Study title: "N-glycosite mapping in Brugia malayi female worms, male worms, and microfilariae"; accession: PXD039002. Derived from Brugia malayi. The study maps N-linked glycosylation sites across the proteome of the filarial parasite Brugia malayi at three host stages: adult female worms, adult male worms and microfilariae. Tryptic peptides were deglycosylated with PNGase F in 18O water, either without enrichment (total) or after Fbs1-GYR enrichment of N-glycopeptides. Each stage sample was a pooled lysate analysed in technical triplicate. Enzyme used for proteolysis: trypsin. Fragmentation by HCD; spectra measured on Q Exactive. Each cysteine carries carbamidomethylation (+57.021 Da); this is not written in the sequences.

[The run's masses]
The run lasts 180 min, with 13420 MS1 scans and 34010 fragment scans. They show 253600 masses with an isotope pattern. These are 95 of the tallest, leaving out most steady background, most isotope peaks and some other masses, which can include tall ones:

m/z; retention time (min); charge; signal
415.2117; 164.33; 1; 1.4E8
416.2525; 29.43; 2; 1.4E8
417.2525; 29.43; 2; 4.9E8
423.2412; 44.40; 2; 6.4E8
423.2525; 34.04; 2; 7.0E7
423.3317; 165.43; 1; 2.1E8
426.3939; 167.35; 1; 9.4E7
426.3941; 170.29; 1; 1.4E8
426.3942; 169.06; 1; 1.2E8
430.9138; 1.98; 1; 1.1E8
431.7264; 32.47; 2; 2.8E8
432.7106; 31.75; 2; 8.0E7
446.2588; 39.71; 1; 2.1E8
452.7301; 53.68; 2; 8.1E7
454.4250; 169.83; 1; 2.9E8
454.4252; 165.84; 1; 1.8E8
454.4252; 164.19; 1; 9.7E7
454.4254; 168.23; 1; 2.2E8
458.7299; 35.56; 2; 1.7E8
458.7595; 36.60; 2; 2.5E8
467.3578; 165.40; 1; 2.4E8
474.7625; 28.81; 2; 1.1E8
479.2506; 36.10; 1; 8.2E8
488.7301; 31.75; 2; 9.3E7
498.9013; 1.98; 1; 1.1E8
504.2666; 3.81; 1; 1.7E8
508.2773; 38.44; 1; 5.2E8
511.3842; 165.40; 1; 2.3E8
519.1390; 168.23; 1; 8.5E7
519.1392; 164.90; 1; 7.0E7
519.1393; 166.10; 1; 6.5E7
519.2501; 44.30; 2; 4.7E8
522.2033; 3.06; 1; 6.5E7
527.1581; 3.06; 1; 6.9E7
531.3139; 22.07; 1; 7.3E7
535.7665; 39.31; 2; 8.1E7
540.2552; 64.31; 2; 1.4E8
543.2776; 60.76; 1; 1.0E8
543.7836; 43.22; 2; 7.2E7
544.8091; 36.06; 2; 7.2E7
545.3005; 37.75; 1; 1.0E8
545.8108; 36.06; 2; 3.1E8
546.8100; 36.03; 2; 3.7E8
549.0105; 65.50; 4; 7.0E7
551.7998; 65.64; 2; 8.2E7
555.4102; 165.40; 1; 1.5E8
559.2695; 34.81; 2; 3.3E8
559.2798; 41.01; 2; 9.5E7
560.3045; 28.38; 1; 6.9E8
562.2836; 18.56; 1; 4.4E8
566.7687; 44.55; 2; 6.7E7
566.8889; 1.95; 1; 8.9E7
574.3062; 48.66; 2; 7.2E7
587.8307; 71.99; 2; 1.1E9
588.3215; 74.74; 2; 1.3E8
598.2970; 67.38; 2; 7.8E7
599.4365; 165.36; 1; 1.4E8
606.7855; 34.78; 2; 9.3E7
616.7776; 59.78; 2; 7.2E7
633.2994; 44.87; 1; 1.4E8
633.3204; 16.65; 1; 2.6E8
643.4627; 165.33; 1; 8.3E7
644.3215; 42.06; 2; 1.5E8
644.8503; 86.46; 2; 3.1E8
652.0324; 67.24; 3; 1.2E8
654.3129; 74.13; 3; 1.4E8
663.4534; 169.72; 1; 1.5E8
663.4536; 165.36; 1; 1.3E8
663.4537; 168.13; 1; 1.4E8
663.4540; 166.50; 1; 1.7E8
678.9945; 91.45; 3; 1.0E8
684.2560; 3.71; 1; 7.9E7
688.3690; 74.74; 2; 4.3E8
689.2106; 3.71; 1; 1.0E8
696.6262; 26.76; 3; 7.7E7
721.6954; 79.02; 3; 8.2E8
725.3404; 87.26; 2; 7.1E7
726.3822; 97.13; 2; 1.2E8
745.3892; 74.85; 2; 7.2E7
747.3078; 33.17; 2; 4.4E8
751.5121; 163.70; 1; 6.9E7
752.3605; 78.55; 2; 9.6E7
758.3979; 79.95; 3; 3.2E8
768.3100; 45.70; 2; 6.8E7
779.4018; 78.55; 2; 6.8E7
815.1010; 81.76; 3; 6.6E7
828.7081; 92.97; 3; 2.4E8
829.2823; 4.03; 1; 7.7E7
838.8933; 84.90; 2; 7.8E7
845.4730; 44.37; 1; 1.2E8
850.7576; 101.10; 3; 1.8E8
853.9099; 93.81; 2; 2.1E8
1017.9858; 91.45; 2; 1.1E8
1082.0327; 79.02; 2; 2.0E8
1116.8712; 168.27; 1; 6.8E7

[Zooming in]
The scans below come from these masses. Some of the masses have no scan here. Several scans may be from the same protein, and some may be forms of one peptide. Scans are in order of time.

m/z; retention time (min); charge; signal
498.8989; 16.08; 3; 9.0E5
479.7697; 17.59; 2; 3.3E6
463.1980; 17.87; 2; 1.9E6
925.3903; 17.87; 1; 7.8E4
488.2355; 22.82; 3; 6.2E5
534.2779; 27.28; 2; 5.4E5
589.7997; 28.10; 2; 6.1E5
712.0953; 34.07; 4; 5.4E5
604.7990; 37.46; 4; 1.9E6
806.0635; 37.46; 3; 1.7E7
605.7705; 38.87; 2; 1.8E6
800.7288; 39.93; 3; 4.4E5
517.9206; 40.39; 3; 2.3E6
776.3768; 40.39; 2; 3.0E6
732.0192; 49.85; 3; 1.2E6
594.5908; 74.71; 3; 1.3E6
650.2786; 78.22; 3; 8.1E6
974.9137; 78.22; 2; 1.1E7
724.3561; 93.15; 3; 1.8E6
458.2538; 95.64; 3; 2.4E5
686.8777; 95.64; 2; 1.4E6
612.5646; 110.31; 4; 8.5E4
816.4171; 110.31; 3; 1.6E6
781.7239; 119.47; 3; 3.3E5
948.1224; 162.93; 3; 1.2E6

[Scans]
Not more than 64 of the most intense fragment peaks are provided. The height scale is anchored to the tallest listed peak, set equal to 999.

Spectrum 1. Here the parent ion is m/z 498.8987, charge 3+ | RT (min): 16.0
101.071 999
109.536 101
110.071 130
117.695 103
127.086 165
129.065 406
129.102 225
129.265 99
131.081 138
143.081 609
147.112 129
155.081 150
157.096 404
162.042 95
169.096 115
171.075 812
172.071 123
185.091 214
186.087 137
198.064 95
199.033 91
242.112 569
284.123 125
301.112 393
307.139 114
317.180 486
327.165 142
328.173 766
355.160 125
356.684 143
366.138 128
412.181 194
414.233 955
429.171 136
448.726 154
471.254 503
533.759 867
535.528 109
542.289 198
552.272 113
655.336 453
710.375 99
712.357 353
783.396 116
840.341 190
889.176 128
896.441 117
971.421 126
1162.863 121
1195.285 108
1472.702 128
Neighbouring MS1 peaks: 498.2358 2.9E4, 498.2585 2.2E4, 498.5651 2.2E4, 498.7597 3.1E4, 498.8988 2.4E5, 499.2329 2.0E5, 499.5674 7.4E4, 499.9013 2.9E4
Sequence: GADGQP[Oxidation]GP[Oxidation]AGP[Oxidation]AGPP[Oxidation]GK
P(correct): 0.75
Could also be: n/a
Ions assigned: [(101.071, "a2"), (127.086, "int GP-28"), (129.065, "b2"), (129.102, "y1-18"), (143.081, "int P[Oxidation]G-28"), (147.112, "y1"), (155.081, "int GP"), (157.096, "int P[Oxidation]A-28"), (171.075, "int P[Oxidation]G"), (185.091, "int P[Oxidation]A"), (186.087, "int GQ"), (242.112, "int QP[Oxidation]"), (284.123, "int P[Oxidation]GP[Oxidation]"), (301.112, "b4"), (317.180, "y3"), (328.173, "y7(2+)"), (355.160, "int P[Oxidation]GP[Oxidation]A"), (356.684, "y8(2+)"), (412.181, "int QP[Oxidation]GP[Oxidation]"), (414.233, "y4"), (429.171, "b5"), (448.726, "y10(2+)"), (471.254, "y5"), (533.759, "y12(2+)"), (542.289, "y6"), (655.336, "y7"), (712.357, "y8"), (783.396, "y9"), (840.341, "b10"), (896.441, "y10")]

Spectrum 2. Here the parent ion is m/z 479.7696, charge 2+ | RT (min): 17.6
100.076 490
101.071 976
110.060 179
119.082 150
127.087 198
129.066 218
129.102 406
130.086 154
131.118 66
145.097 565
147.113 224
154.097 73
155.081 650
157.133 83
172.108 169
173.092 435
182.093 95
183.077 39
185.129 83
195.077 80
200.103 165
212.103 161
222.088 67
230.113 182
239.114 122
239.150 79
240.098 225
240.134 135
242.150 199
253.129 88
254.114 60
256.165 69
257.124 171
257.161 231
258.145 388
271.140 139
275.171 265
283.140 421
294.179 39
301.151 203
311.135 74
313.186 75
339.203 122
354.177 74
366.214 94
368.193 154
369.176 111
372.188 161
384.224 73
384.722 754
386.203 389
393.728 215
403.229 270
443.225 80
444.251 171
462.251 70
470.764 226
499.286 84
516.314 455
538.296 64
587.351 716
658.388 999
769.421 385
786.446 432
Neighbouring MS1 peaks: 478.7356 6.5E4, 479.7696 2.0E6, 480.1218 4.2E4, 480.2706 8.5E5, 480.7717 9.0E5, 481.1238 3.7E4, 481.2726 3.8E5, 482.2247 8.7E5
Sequence: ATQAALQQK
P(correct): 0.99
Could also be: n/a
Ions assigned: [(101.071, "imm Q"), (129.102, "y1-18"), (130.086, "y1-17"), (145.097, "a2"), (147.113, "y1"), (155.081, "b2-18"), (157.133, "int AL-28"), (172.108, "int QA-28"), (173.092, "b2"), (185.129, "int AL"), (200.103, "int QA"), (212.103, "int TQ-18"), (230.113, "int TQ"), (242.150, "int LQ"), (256.165, "int AAL"), (257.124, "int QQ"), (257.161, "y2-18"), (258.145, "y2-17"), (271.140, "int QAA"), (275.171, "y2"), (283.140, "b3-18"), (294.179, "y5(2+)"), (301.151, "b3"), (313.186, "int ALQ"), (354.177, "b4-18"), (372.188, "b4"), (384.224, "int QAAL"), (386.203, "y3-17"), (393.728, "y7(2+)"), (403.229, "y3"), (443.225, "b5"), (444.251, "y8(2+)"), (470.764, "p-18(2+)"), (499.286, "y4-17"), (516.314, "y4"), (538.296, "b6-18"), (587.351, "y5"), (658.388, "y6"), (769.421, "y7-17"), (786.446, "y7")]

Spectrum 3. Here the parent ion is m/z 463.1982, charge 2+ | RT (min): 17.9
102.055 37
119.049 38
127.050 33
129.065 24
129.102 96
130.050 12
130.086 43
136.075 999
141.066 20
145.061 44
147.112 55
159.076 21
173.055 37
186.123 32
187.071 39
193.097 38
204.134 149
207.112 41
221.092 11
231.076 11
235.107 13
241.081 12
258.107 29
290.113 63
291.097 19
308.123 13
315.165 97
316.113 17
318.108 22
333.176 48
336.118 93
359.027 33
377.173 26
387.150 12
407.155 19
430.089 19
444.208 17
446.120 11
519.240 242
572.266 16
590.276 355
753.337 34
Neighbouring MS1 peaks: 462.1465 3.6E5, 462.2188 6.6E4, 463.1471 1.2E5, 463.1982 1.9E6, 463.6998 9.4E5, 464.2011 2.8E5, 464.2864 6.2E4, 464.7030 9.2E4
Sequence: DGYAGEEGK
P(correct): 0.99
Could also be: n/a
Ions assigned: [(102.055, "imm E"), (129.065, "int AG"), (129.102, "y1-18"), (130.086, "y1-17"), (136.075, "imm Y"), (145.061, "a2"), (147.112, "y1"), (159.076, "int GE-28"), (173.055, "b2"), (186.123, "y2-18"), (187.071, "int GE"), (193.097, "int GY-28"), (204.134, "y2"), (207.112, "int YA-28"), (221.092, "int GY"), (235.107, "int YA"), (258.107, "int AGE"), (308.123, "a3"), (315.165, "y3-18"), (316.113, "int GEE"), (318.108, "b3-18"), (333.176, "y3"), (336.118, "b3"), (377.173, "y7(2+)"), (387.150, "int AGEE"), (407.155, "b4"), (444.208, "y4-18"), (519.240, "y5"), (572.266, "y6-18"), (590.276, "y6"), (753.337, "y7")]

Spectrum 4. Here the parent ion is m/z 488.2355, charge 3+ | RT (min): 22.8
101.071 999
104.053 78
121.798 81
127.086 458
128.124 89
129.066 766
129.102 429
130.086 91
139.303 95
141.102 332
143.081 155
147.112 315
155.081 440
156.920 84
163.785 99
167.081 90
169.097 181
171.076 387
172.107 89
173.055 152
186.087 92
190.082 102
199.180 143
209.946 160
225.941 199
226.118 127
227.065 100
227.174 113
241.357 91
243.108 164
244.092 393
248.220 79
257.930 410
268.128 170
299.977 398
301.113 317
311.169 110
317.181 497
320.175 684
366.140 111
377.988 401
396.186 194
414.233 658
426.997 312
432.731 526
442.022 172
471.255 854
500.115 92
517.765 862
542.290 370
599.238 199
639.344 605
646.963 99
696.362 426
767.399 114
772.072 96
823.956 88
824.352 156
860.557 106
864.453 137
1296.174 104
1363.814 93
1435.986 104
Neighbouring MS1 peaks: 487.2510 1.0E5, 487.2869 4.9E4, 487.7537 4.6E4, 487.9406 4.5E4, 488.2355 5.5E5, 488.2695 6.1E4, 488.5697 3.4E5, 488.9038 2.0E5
Sequence: GADGQP[Oxidation]GPAGPAGPP[Oxidation]GK
P(correct): 0.75
Could also be: n/a
Ions assigned: [(101.071, "a2"), (127.086, "int GP-28"), (129.066, "b2"), (129.102, "y1-18"), (130.086, "y1-17"), (141.102, "int PA-28"), (143.081, "int P[Oxidation]G-28"), (147.112, "y1"), (155.081, "int GP"), (169.097, "int PA"), (171.076, "int P[Oxidation]G"), (173.055, "int DG"), (186.087, "int GQ"), (226.118, "int GPA"), (244.092, "b3"), (268.128, "int P[Oxidation]GP"), (301.113, "b4"), (317.181, "y3"), (320.175, "y7(2+)"), (396.186, "int QP[Oxidation]GP"), (414.233, "y4"), (432.731, "y10(2+)"), (471.255, "y5"), (517.765, "y12(2+)"), (542.290, "y6"), (599.238, "b7"), (639.344, "y7"), (696.362, "y8"), (767.399, "y9"), (824.352, "b10"), (864.453, "y10")]

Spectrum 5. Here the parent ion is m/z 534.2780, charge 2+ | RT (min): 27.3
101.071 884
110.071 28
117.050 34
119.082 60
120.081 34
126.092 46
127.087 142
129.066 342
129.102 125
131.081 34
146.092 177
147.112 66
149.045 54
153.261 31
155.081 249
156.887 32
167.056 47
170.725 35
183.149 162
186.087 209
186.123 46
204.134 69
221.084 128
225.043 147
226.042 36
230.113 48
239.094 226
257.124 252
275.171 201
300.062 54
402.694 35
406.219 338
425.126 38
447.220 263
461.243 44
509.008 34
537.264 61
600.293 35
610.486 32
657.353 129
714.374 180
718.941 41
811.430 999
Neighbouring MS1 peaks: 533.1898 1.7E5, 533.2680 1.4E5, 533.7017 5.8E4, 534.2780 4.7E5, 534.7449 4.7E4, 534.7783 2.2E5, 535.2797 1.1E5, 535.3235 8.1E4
Sequence: AGQPGPIGDAGK
P(correct): 0.99
Could also be: n/a
Ions assigned: [(101.071, "a2"), (127.087, "int PG-28"), (129.066, "b2"), (129.102, "y1-18"), (147.112, "y1"), (155.081, "int PG"), (186.087, "int GQ"), (186.123, "y2-18"), (204.134, "y2"), (257.124, "b3"), (275.171, "y3"), (406.219, "y9(2+)"), (447.220, "y5"), (461.243, "y10-18(2+)"), (537.264, "int PGPIGD"), (657.353, "y7"), (714.374, "y8"), (811.430, "y9")]

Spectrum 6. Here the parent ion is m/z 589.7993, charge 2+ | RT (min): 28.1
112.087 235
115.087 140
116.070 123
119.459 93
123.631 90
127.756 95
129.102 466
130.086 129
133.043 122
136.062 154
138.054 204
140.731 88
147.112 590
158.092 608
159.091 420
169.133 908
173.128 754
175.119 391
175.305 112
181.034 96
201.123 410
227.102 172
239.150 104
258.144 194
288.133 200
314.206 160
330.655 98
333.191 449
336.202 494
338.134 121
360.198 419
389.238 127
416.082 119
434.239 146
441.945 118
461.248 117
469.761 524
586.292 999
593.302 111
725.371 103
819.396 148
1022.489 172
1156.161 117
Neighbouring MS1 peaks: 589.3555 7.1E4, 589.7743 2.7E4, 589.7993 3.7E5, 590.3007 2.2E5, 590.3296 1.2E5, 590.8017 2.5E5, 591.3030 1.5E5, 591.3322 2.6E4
Sequence: [Gln->pyro-Glu]-QEPVRPEQGR
P(correct): 0.98
Could also be: n/a
Ions assigned: [(112.087, "imm R-17"), (158.092, "y1-17"), (175.119, "y1"), (338.134, "b3"), (360.198, "y3"), (461.248, "y8-17(2+)"), (469.761, "y8(2+)"), (586.292, "y5"), (593.302, "b5"), (725.371, "y6-17"), (819.396, "b7")]

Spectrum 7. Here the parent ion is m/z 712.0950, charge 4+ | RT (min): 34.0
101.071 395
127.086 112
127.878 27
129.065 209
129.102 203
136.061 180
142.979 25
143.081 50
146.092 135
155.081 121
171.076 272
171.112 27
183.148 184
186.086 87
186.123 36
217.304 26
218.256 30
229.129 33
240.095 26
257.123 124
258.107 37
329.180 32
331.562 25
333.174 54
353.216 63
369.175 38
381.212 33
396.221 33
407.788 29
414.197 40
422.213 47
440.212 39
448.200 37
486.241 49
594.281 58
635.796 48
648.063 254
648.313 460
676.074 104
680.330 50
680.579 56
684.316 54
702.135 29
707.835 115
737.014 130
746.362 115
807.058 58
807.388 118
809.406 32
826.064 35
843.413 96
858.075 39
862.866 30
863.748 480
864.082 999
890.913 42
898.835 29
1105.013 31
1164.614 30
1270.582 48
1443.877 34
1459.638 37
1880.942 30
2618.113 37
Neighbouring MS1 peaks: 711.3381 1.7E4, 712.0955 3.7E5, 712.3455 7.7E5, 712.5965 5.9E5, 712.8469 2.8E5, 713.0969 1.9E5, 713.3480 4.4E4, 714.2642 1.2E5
Sequence: AGQP[Oxidation]GPIGDAGKP[Oxidation]GSVGPP[Oxidation]GEAGPP[Oxidation]GKDGEK
P(correct): 0.35
Could also be: n/a
Ions assigned: [(101.071, "a2"), (129.065, "b2"), (129.102, "y1-18"), (229.129, "a3"), (240.095, "b3-17"), (257.123, "b3"), (258.107, "int P[Oxidation]GS"), (333.174, "y3"), (381.212, "int P[Oxidation]GPI"), (396.221, "int PP[Oxidation]GK"), (414.197, "int P[Oxidation]GKD"), (422.213, "y8(2+)"), (448.200, "y4"), (486.241, "y10(2+)"), (594.281, "y19(3+)"), (635.796, "y13(2+)"), (648.063, "y28(4+)"), (648.313, "y28(4+) isotope"), (684.316, "y14(2+)"), (707.835, "p-17(4+)"), (737.014, "y24(3+)"), (746.362, "y7"), (807.058, "y26(3+)"), (807.388, "y26(3+) isotope"), (826.064, "y27(3+)"), (843.413, "y8"), (863.748, "y28(3+)"), (864.082, "y28(3+) isotope"), (890.913, "y19(2+)"), (1105.013, "y24(2+)"), (1270.582, "y13")]

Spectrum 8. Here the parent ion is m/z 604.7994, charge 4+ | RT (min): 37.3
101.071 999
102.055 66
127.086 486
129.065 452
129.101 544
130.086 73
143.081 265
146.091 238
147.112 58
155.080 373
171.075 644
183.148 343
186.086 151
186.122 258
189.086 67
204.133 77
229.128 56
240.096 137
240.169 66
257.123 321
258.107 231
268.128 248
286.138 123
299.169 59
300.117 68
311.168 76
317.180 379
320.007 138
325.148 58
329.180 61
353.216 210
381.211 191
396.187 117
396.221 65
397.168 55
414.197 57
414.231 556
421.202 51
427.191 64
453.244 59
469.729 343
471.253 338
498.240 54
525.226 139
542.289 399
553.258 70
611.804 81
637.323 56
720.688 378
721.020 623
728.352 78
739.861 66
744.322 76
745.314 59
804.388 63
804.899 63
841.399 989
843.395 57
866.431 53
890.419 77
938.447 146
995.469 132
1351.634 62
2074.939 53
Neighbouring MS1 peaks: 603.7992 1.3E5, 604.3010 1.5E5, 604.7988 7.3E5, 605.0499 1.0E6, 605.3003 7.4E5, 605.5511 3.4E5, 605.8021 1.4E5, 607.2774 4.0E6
Compared with scan 5, this peptide measures about 1348.63 Da heavier. Shared peaks include that scan's b2, b3, y1 and y2.
Sequence: AGQP[Oxidation]GPIGDAGKP[Oxidation]GSVGPP[Oxidation]GEAGPP[Oxidation]GK
P(correct): 0.70
Could also be: n/a
Ions assigned: [(101.071, "a2"), (102.055, "imm E"), (127.086, "int GP-28"), (129.065, "b2"), (129.101, "y1-18"), (130.086, "y1-17"), (143.081, "int P[Oxidation]G-28"), (147.112, "y1"), (155.080, "int GP"), (171.075, "int P[Oxidation]G"), (186.086, "int GQ"), (186.122, "y2-18"), (204.133, "y2"), (229.128, "a3"), (240.096, "b3-17"), (257.123, "b3"), (258.107, "int P[Oxidation]GS"), (268.128, "int P[Oxidation]GP"), (286.138, "int IGD"), (299.169, "y3-18"), (300.117, "int P[Oxidation]GE"), (317.180, "y3"), (325.148, "int GPP[Oxidation]G"), (381.211, "int P[Oxidation]GPI"), (396.187, "int QP[Oxidation]GP"), (396.221, "y4-18"), (397.168, "int PP[Oxidation]GE"), (414.197, "int P[Oxidation]GSVG"), (414.231, "y4"), (421.202, "y9(2+)"), (427.191, "b5"), (469.729, "y10(2+)"), (471.253, "y5"), (498.240, "y11(2+)"), (525.226, "int PP[Oxidation]GEAG"), (542.289, "y6"), (553.258, "int P[Oxidation]GPIGD"), (637.323, "b7"), (720.688, "y24(3+)"), (721.020, "y24(3+) isotope"), (728.352, "y8"), (739.861, "b17(2+)"), (841.399, "y9"), (890.419, "y20(2+)"), (938.447, "y10"), (995.469, "y11"), (1351.634, "y15")]

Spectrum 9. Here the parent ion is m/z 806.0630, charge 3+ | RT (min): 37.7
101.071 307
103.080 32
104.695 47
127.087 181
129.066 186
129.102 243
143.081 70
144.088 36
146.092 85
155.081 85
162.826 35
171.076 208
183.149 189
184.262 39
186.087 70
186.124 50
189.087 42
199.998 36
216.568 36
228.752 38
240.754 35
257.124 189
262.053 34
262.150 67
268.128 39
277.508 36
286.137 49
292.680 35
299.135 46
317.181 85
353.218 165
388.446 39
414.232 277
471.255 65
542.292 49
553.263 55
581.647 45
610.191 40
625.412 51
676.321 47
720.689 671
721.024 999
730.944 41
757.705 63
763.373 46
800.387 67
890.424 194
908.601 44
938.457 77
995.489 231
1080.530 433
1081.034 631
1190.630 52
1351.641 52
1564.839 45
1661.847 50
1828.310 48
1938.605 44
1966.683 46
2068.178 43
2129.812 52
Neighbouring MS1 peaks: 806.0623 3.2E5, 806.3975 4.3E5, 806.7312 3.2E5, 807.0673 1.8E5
Sequence: AGQP[Oxidation]GPIGDAGKP[Oxidation]GSVGPP[Oxidation]GEAGPP[Oxidation]GK
P(correct): 0.35
Could also be: n/a
Ions assigned: [(101.071, "a2"), (129.066, "b2"), (129.102, "y1-18"), (186.124, "y2-18"), (257.124, "b3"), (268.128, "int P[Oxidation]GP"), (286.137, "int IGD"), (299.135, "int GQP[Oxidation]"), (317.181, "y3"), (414.232, "y4"), (471.255, "y5"), (542.292, "y6"), (553.263, "int P[Oxidation]GPIGD"), (676.321, "y15(2+)"), (720.689, "y24(3+)"), (721.024, "y24(3+) isotope"), (763.373, "y25(3+)"), (800.387, "p-17(3+)"), (890.424, "y20(2+)"), (938.457, "y10"), (995.489, "y11"), (1080.530, "y24(2+)"), (1081.034, "y24(2+) isotope"), (1351.641, "y15")]

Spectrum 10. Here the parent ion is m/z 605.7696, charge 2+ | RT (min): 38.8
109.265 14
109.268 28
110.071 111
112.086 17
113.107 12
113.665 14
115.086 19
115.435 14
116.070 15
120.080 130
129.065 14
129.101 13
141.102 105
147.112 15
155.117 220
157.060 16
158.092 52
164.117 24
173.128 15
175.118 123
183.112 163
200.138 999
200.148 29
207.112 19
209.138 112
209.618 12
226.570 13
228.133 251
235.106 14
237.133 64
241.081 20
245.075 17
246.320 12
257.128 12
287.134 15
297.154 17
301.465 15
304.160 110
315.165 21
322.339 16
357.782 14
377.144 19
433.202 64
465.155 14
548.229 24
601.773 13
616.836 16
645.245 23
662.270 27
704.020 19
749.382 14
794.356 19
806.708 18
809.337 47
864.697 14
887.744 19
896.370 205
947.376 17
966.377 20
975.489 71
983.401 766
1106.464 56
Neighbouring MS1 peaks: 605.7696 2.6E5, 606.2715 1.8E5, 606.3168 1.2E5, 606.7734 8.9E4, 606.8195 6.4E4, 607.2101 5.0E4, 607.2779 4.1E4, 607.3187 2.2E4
Sequence: NISSFNDEER
P(correct): 0.99
Could also be: n/a
Ions assigned: [(112.086, "imm R-17"), (120.080, "imm F"), (158.092, "y1-17"), (175.118, "y1"), (200.138, "a2"), (207.112, "int SF-28"), (228.133, "b2"), (235.106, "int SF"), (245.075, "int DE"), (287.134, "y2-17"), (297.154, "b3-18"), (304.160, "y2"), (315.165, "b3"), (377.144, "int FND"), (433.202, "y3"), (548.229, "y4"), (645.245, "y5-17"), (662.270, "y5"), (809.337, "y6"), (896.370, "y7"), (966.377, "y8-17"), (983.401, "y8")]

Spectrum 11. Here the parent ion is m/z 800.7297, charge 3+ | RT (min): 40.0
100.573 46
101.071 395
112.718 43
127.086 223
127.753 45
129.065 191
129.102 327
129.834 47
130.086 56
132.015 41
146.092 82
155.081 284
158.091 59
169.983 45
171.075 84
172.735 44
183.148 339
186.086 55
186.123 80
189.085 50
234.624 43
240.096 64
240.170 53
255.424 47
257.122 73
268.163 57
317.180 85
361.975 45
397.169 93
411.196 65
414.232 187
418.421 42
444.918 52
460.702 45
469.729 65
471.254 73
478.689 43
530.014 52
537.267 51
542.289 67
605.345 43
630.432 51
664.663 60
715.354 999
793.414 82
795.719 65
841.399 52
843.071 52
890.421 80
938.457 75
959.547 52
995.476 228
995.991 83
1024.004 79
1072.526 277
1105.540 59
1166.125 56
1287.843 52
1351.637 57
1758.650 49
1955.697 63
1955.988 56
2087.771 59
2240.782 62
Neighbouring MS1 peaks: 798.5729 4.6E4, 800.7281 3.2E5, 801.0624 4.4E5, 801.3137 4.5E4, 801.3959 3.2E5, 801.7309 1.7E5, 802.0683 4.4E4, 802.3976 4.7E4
Against scan 5, the neutral mass is about 1332.63 Da heavier. Recurring here: that scan's b2 and b3. Shifted by that mass, divided by the ion's charge: that scan's y9(2+) to 1072.526 (y24(2+) here).
Sequence: AGQPGPIGDAGKP[Oxidation]GSVGPP[Oxidation]GEAGPP[Oxidation]GK
P(correct): 0.70
Could also be: n/a
Ions assigned: [(101.071, "a2"), (129.065, "b2"), (129.102, "y1-18"), (130.086, "y1-17"), (186.123, "y2-18"), (240.096, "b3-17"), (257.122, "b3"), (268.163, "int GPI"), (317.180, "y3"), (397.169, "int PP[Oxidation]GE"), (411.196, "b5"), (414.232, "y4"), (469.729, "y10(2+)"), (471.254, "y5"), (537.267, "int PGPIGD"), (542.289, "y6"), (715.354, "y24(3+)"), (841.399, "y9"), (890.421, "y20(2+)"), (938.457, "y10"), (995.476, "y11"), (1024.004, "y23(2+)"), (1072.526, "y24(2+)"), (1351.637, "y15")]

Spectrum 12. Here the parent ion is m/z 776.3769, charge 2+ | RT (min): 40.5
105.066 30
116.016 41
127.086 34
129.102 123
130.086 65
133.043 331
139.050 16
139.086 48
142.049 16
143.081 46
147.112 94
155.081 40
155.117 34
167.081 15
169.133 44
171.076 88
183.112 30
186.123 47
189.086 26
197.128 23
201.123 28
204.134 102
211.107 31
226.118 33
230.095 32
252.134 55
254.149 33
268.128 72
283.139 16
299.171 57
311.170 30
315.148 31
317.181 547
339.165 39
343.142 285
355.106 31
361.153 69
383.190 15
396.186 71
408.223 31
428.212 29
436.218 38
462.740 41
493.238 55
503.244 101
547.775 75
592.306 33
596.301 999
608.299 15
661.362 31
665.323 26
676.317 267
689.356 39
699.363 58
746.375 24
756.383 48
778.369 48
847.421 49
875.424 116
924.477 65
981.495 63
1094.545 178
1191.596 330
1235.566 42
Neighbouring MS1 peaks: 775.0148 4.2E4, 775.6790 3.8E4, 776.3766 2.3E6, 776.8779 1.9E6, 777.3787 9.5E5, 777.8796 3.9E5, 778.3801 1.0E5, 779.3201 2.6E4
Sequence: ISCPP[Oxidation]GPAGPVGEP[Oxidation]GK
P(correct): 0.90
Could also be: n/a
Ions assigned: [(127.086, "int GP-28"), (129.102, "y1-18"), (130.086, "y1-17"), (133.043, "imm C(cam)"), (143.081, "int P[Oxidation]G-28"), (147.112, "y1"), (155.081, "int GP"), (169.133, "int PV-28"), (171.076, "int P[Oxidation]G"), (183.112, "b2-18"), (186.123, "y2-18"), (197.128, "int PV"), (201.123, "b2"), (204.134, "y2"), (211.107, "int PP[Oxidation]"), (226.118, "int GPA"), (254.149, "int GPV"), (268.128, "int PP[Oxidation]G"), (283.139, "int GPAG"), (299.171, "y3-18"), (311.170, "int GPVG"), (317.181, "y3"), (339.165, "int P[Oxidation]GPA"), (343.142, "b3-18"), (361.153, "b3"), (383.190, "int PVGE"), (396.186, "int P[Oxidation]GPAG"), (428.212, "y4-18"), (436.218, "int PP[Oxidation]GPA"), (462.740, "y10(2+)"), (493.238, "int PP[Oxidation]GPAG"), (503.244, "y5"), (547.775, "y12(2+)"), (596.301, "y13(2+)"), (676.317, "y14(2+)"), (699.363, "y7"), (756.383, "y8"), (924.477, "y10"), (981.495, "y11"), (1094.545, "y12"), (1191.596, "y13"), (1235.566, "b13")]

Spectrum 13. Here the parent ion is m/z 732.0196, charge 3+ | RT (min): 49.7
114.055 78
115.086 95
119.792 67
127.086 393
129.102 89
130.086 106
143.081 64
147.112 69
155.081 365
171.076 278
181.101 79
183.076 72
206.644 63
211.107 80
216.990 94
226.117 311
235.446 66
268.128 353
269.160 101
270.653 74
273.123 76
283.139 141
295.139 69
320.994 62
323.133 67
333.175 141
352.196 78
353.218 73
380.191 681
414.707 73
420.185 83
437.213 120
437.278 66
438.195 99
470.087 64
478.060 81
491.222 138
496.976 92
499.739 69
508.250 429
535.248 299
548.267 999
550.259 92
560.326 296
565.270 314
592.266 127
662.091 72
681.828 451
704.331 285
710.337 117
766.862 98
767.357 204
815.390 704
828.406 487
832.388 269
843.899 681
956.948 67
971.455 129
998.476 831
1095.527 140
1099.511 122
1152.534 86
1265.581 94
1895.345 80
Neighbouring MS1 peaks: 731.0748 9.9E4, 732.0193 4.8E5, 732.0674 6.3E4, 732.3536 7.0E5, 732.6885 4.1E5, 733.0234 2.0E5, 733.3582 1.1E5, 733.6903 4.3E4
Sequence: GAPGPQGPP[Oxidation]GPP[Oxidation]GPP[Oxidation]GPP[Oxidation]GLDGEK
P(correct): 0.70
Could also be: n/a
Ions assigned: [(127.086, "int PG-28"), (129.102, "y1-18"), (130.086, "y1-17"), (143.081, "int P[Oxidation]G-28"), (147.112, "y1"), (155.081, "int PG"), (171.076, "int P[Oxidation]G"), (211.107, "int PP[Oxidation]"), (226.117, "b3"), (268.128, "int GPP[Oxidation]"), (283.139, "b4"), (333.175, "y3"), (352.196, "a5"), (380.191, "b5"), (414.707, "y8(2+)"), (437.213, "int PGPQG"), (438.195, "int P[Oxidation]GPP[Oxidation]G"), (491.222, "b6-17"), (499.739, "y10(2+)"), (508.250, "b6"), (535.248, "int PP[Oxidation]GPP[Oxidation]G"), (548.267, "y11(2+)"), (550.259, "int PQGPP[Oxidation]G"), (565.270, "b7"), (681.828, "y14(2+)"), (710.337, "y15(2+)"), (766.862, "y16(2+)"), (815.390, "y17(2+)"), (828.406, "y8"), (832.388, "b10"), (843.899, "y18(2+)"), (998.476, "y10"), (1095.527, "y11"), (1099.511, "b13")]

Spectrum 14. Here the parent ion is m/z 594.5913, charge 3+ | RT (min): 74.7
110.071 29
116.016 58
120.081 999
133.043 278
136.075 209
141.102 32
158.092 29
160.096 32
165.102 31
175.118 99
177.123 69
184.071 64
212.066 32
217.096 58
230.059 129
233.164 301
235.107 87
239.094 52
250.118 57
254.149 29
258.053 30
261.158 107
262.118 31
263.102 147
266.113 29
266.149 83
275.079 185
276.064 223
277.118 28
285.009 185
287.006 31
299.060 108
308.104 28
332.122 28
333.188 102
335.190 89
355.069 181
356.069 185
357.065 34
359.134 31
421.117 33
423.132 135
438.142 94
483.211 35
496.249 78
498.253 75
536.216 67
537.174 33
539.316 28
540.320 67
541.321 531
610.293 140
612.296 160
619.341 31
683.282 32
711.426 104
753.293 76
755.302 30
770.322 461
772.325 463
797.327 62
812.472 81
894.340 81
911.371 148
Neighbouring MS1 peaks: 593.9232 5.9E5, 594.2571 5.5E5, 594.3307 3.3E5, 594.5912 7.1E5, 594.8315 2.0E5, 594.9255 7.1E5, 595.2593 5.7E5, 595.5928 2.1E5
Sequence: none found

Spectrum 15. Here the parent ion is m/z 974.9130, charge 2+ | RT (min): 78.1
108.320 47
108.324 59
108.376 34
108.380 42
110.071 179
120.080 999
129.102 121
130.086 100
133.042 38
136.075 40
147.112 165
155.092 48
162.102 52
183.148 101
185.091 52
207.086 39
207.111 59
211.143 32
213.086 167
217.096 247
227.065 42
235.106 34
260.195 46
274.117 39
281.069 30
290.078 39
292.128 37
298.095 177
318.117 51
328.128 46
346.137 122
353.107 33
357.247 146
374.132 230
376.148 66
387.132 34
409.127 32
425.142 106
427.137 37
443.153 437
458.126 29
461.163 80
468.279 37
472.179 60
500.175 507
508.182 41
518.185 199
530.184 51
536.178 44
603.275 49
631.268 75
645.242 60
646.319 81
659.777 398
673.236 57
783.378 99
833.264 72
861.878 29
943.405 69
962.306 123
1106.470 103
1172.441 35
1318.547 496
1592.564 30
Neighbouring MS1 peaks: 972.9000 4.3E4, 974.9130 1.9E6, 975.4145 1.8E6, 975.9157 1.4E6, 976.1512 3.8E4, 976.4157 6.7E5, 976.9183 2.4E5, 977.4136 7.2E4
Sequence: [Gln->pyro-Glu]-QDFSGLPDYCHCEPIK
P(correct): 0.99
Could also be: n/a
Ions assigned: [(110.071, "imm H"), (120.080, "imm F"), (129.102, "y1-18"), (130.086, "y1-17"), (133.042, "imm C(cam)"), (136.075, "imm Y"), (147.112, "y1"), (183.148, "int LP-28"), (185.091, "int PD-28"), (207.111, "int FS-28"), (211.143, "int LP"), (213.086, "int PD"), (217.096, "int FS-18"), (227.065, "b2"), (235.106, "int FS"), (260.195, "y2"), (274.117, "int FSG-18"), (290.078, "int CE"), (292.128, "int FSG"), (298.095, "int CH"), (346.137, "a3"), (357.247, "y3"), (374.132, "b3"), (376.148, "int PDY"), (387.132, "int CEP"), (409.127, "int HCE-18"), (427.137, "int HCE"), (443.153, "b4-18"), (458.126, "int CHC"), (461.163, "b4"), (468.279, "y4-18"), (500.175, "b5-18"), (518.185, "b5"), (536.178, "int PDYC"), (603.275, "a6"), (631.268, "b6"), (646.319, "y5"), (659.777, "y10(2+)"), (673.236, "int PDYCH"), (783.378, "y6"), (833.264, "int PDYCHC"), (861.878, "y14(2+)"), (943.405, "y7"), (1106.470, "y8"), (1318.547, "y10"), (1592.564, "b13")]

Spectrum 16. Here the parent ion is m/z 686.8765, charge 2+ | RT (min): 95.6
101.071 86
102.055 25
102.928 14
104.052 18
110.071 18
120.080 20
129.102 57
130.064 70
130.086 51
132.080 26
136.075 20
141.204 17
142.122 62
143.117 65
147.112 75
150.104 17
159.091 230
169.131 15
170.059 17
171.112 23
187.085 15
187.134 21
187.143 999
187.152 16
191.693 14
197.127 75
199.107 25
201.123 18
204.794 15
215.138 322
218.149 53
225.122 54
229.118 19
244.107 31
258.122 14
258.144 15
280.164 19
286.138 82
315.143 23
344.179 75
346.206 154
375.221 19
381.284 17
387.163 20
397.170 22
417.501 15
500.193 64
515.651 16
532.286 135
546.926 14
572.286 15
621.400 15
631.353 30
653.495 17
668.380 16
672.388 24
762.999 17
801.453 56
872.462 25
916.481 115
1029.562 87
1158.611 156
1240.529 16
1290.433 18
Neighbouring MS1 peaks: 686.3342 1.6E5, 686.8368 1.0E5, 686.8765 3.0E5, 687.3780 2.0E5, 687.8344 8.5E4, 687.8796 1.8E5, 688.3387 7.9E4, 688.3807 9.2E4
Sequence: TIELDGLVWGAAK
P(correct): 0.99
Could also be: n/a
Ions assigned: [(102.055, "imm E"), (129.102, "y1-18"), (130.086, "y1-17"), (143.117, "int GL-28"), (147.112, "y1"), (159.091, "imm W"), (171.112, "int GL"), (187.143, "a2"), (197.127, "b2-18"), (201.123, "y2-17"), (215.138, "b2"), (218.149, "y2"), (229.118, "int LD"), (244.107, "int WG"), (286.138, "int LDG"), (315.143, "int WGA"), (344.179, "b3"), (346.206, "y4"), (532.286, "y5"), (572.286, "b5"), (631.353, "y6"), (801.453, "y8"), (916.481, "y9"), (1029.562, "y10"), (1158.611, "y11")]

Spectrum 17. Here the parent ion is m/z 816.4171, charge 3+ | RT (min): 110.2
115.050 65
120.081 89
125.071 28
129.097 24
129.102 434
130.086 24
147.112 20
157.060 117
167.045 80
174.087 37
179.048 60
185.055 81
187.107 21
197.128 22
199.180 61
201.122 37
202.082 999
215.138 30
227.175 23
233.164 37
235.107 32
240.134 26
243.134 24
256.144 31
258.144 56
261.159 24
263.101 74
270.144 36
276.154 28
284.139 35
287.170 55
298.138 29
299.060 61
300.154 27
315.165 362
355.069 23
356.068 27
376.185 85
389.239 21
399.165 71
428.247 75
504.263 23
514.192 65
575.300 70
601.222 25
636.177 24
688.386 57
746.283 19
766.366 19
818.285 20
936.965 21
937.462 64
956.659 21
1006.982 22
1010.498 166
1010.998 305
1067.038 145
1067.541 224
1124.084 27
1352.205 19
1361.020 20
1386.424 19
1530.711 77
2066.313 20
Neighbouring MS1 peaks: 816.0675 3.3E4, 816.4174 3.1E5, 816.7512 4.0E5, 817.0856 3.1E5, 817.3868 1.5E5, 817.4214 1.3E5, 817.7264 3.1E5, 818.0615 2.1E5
Sequence: SNIIFDVKPWDDSIEIADIEK
P(correct): 0.99
Could also be: n/a
Ions assigned: [(120.081, "imm F"), (129.102, "y1-18"), (130.086, "y1-17"), (147.112, "y1"), (174.087, "a2"), (185.055, "b2-17"), (199.180, "int II-28"), (201.122, "int SI"), (202.082, "b2"), (215.138, "int IE-28"), (227.175, "int II"), (233.164, "int IF-28"), (235.107, "int FD-28"), (243.134, "int IE"), (256.144, "int PW-28"), (258.144, "y2-18"), (261.159, "int IF"), (263.101, "int FD"), (276.154, "y2"), (284.139, "int PW"), (287.170, "a3"), (298.138, "b3-17"), (300.154, "int IAD"), (315.165, "b3"), (376.185, "int IFD"), (389.239, "y3"), (399.165, "int PWD"), (428.247, "b4"), (504.263, "y4"), (514.192, "int PWDD"), (575.300, "y5"), (601.222, "int PWDDS"), (688.386, "y6"), (936.965, "b16(2+)"), (1010.498, "y17(2+)"), (1010.998, "y17(2+) isotope"), (1067.038, "y18(2+)"), (1067.541, "y18(2+) isotope"), (1530.711, "y13")]

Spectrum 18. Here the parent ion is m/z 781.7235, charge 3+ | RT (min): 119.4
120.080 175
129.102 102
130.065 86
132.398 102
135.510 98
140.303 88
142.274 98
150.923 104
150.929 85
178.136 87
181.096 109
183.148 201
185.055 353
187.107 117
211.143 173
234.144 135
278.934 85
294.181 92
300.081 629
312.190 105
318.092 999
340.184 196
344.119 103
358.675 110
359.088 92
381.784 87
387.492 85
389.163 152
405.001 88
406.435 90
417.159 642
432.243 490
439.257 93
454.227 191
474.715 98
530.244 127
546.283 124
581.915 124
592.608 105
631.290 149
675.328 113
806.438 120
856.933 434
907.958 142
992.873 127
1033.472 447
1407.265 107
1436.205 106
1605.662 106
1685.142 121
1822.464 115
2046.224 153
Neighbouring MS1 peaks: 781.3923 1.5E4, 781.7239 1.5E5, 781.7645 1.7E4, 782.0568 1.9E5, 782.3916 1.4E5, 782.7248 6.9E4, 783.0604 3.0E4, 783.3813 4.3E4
Sequence: DSDVITPLENILQETENPTSK
P(correct): 0.90
Could also be: n/a
Ions assigned: [(129.102, "y1-18"), (183.148, "int PL-28"), (185.055, "b2-18"), (211.143, "int PL"), (234.144, "y2"), (294.181, "int ITP-18"), (300.081, "b3-18"), (312.190, "int ITP"), (318.092, "b3"), (340.184, "int PLE"), (389.163, "a4"), (417.159, "b4"), (432.243, "y4"), (454.227, "int PLEN"), (530.244, "b5"), (546.283, "y5"), (631.290, "b6"), (675.328, "y6"), (856.933, "y15(2+)"), (1033.472, "y9")]

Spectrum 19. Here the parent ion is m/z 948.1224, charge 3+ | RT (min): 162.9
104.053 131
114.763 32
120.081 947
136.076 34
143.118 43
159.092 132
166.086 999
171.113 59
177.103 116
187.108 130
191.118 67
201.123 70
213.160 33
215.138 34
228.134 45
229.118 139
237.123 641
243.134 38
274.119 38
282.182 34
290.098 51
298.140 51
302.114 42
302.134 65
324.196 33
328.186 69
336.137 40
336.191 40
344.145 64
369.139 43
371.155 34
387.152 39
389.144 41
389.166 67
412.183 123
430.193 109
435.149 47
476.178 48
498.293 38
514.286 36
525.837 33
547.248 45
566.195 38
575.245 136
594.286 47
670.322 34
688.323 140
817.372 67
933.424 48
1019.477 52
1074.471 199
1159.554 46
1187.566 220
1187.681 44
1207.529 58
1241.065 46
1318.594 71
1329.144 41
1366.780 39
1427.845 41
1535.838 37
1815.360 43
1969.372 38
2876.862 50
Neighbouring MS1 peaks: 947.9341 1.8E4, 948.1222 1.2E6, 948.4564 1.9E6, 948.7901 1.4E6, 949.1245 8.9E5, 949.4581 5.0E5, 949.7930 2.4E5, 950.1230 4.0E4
Sequence: VSSDWLEEQIMGFDDLVQSVDIVAF
P(correct): 0.90
Could also be: n/a
Ions assigned: [(104.053, "imm M"), (120.081, "imm F"), (143.118, "int VA-28"), (159.092, "imm W"), (166.086, "y1"), (171.113, "int VA"), (187.108, "b2"), (201.123, "int DL-28"), (213.160, "int LV"), (215.138, "int LE-28"), (228.134, "int VQ"), (229.118, "int DL"), (237.123, "y2"), (243.134, "int LE"), (274.119, "int DW-28"), (290.098, "int SSD"), (302.114, "int DW"), (302.134, "int SVD"), (328.186, "int DLV"), (336.137, "int MGF"), (336.191, "y3"), (344.145, "int DDL"), (369.139, "int EEQ-18"), (371.155, "b4-18"), (387.152, "int EEQ"), (389.144, "int SDW"), (389.166, "b4"), (430.193, "int QSVD"), (435.149, "int GFDD"), (476.178, "int SSDW"), (547.248, "a5"), (575.245, "b5"), (670.322, "b6-18"), (688.323, "b6"), (817.372, "b7"), (1074.471, "b9"), (1159.554, "a10"), (1187.566, "b10"), (1318.594, "b11")]

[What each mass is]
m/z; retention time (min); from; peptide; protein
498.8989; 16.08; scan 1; GADGQP[Oxidation]GP[Oxidation]AGP[Oxidation]AGPP[Oxidation]GK (uncertain); Bm1714 (A0A0K0J2R7), if the peptide is right
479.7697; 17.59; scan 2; ATQAALQQK; bma-rho-1.2
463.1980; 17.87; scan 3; DGYAGEEGK; Bm1714 (A0A0K0J2R7)
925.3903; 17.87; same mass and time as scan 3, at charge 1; DGYAGEEGK; Bm1714 (A0A0K0J2R7)
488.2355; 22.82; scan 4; GADGQP[Oxidation]GPAGPAGPP[Oxidation]GK (uncertain); Bm1714 (A0A0K0J2R7), if the peptide is right
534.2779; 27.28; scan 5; AGQPGPIGDAGK; Bm1714 (A0A0K0J2R7)
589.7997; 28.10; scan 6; [Gln->pyro-Glu]-QEPVRPEQGR; bma-rho-1.2
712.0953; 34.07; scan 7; AGQP[Oxidation]GPIGDAGKP[Oxidation]GSVGPP[Oxidation]GEAGPP[Oxidation]GKDGEK (only a guess); Bm1714 (A0A0K0J2R7), if the peptide is right
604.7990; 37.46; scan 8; AGQP[Oxidation]GPIGDAGKP[Oxidation]GSVGPP[Oxidation]GEAGPP[Oxidation]GK (uncertain); Bm1714 (A0A0K0J2R7), if the peptide is right
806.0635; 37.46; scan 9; AGQP[Oxidation]GPIGDAGKP[Oxidation]GSVGPP[Oxidation]GEAGPP[Oxidation]GK (only a guess); Bm1714 (A0A0K0J2R7), if the peptide is right
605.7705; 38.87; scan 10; NISSFNDEER; Bm13887 (A0A1I9GD24)
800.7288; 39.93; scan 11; AGQPGPIGDAGKP[Oxidation]GSVGPP[Oxidation]GEAGPP[Oxidation]GK (uncertain); Bm1714 (A0A0K0J2R7), if the peptide is right
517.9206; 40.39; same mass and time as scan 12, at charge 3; ISCPP[Oxidation]GPAGPVGEP[Oxidation]GK; Bm1714 (A0A0K0J2R7)
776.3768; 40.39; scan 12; ISCPP[Oxidation]GPAGPVGEP[Oxidation]GK; Bm1714 (A0A0K0J2R7)
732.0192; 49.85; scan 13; GAPGPQGPP[Oxidation]GPP[Oxidation]GPP[Oxidation]GPP[Oxidation]GLDGEK (uncertain); Bm1714 (A0A0K0J2R7), if the peptide is right
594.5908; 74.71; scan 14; unassigned; -
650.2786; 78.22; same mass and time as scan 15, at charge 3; [Gln->pyro-Glu]-QDFSGLPDYCHCEPIK; Bm1714 (A0A0K0J2R7)
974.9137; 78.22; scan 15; [Gln->pyro-Glu]-QDFSGLPDYCHCEPIK; Bm1714 (A0A0K0J2R7)
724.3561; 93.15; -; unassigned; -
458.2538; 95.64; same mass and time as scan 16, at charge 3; TIELDGLVWGAAK; Bm13887 (A0A1I9GD24)
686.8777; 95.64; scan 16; TIELDGLVWGAAK; Bm13887 (A0A1I9GD24)
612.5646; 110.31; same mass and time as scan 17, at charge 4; SNIIFDVKPWDDSIEIADIEK; Bm13887 (A0A1I9GD24)
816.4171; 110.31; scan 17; SNIIFDVKPWDDSIEIADIEK; Bm13887 (A0A1I9GD24)
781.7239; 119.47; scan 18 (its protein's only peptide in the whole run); DSDVITPLENILQETENPTSK; bma-dut-1 (rests on one peptide)
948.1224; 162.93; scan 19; VSSDWLEEQIMGFDDLVQSVDIVAF; Bm13887 (A0A1I9GD24)

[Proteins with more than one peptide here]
- Scans 2 and 6: 2 peptides of Bm9534 (bma-rho-1.2, A0A0K0JZL9). These scans cover residues 136-145 and 174-182 of its 192 residues.
- Scans 3, 5, 12 and 15: 4 peptides of Bm1714 (Bm1714, A0A0K0J2R7). These scans cover residues 85-116, 184-195 and 258-266 of its 298 residues. Scans 1, 4, 7, 8, 9, 11 and 13 may belong here too.
- Scans 10, 16, 17 and 19: 4 peptides of Bm13887 (Bm13887, A0A1I9GD24). These scans cover residues 68-77, 136-156, 160-172 and 194-218 of its 221 residues.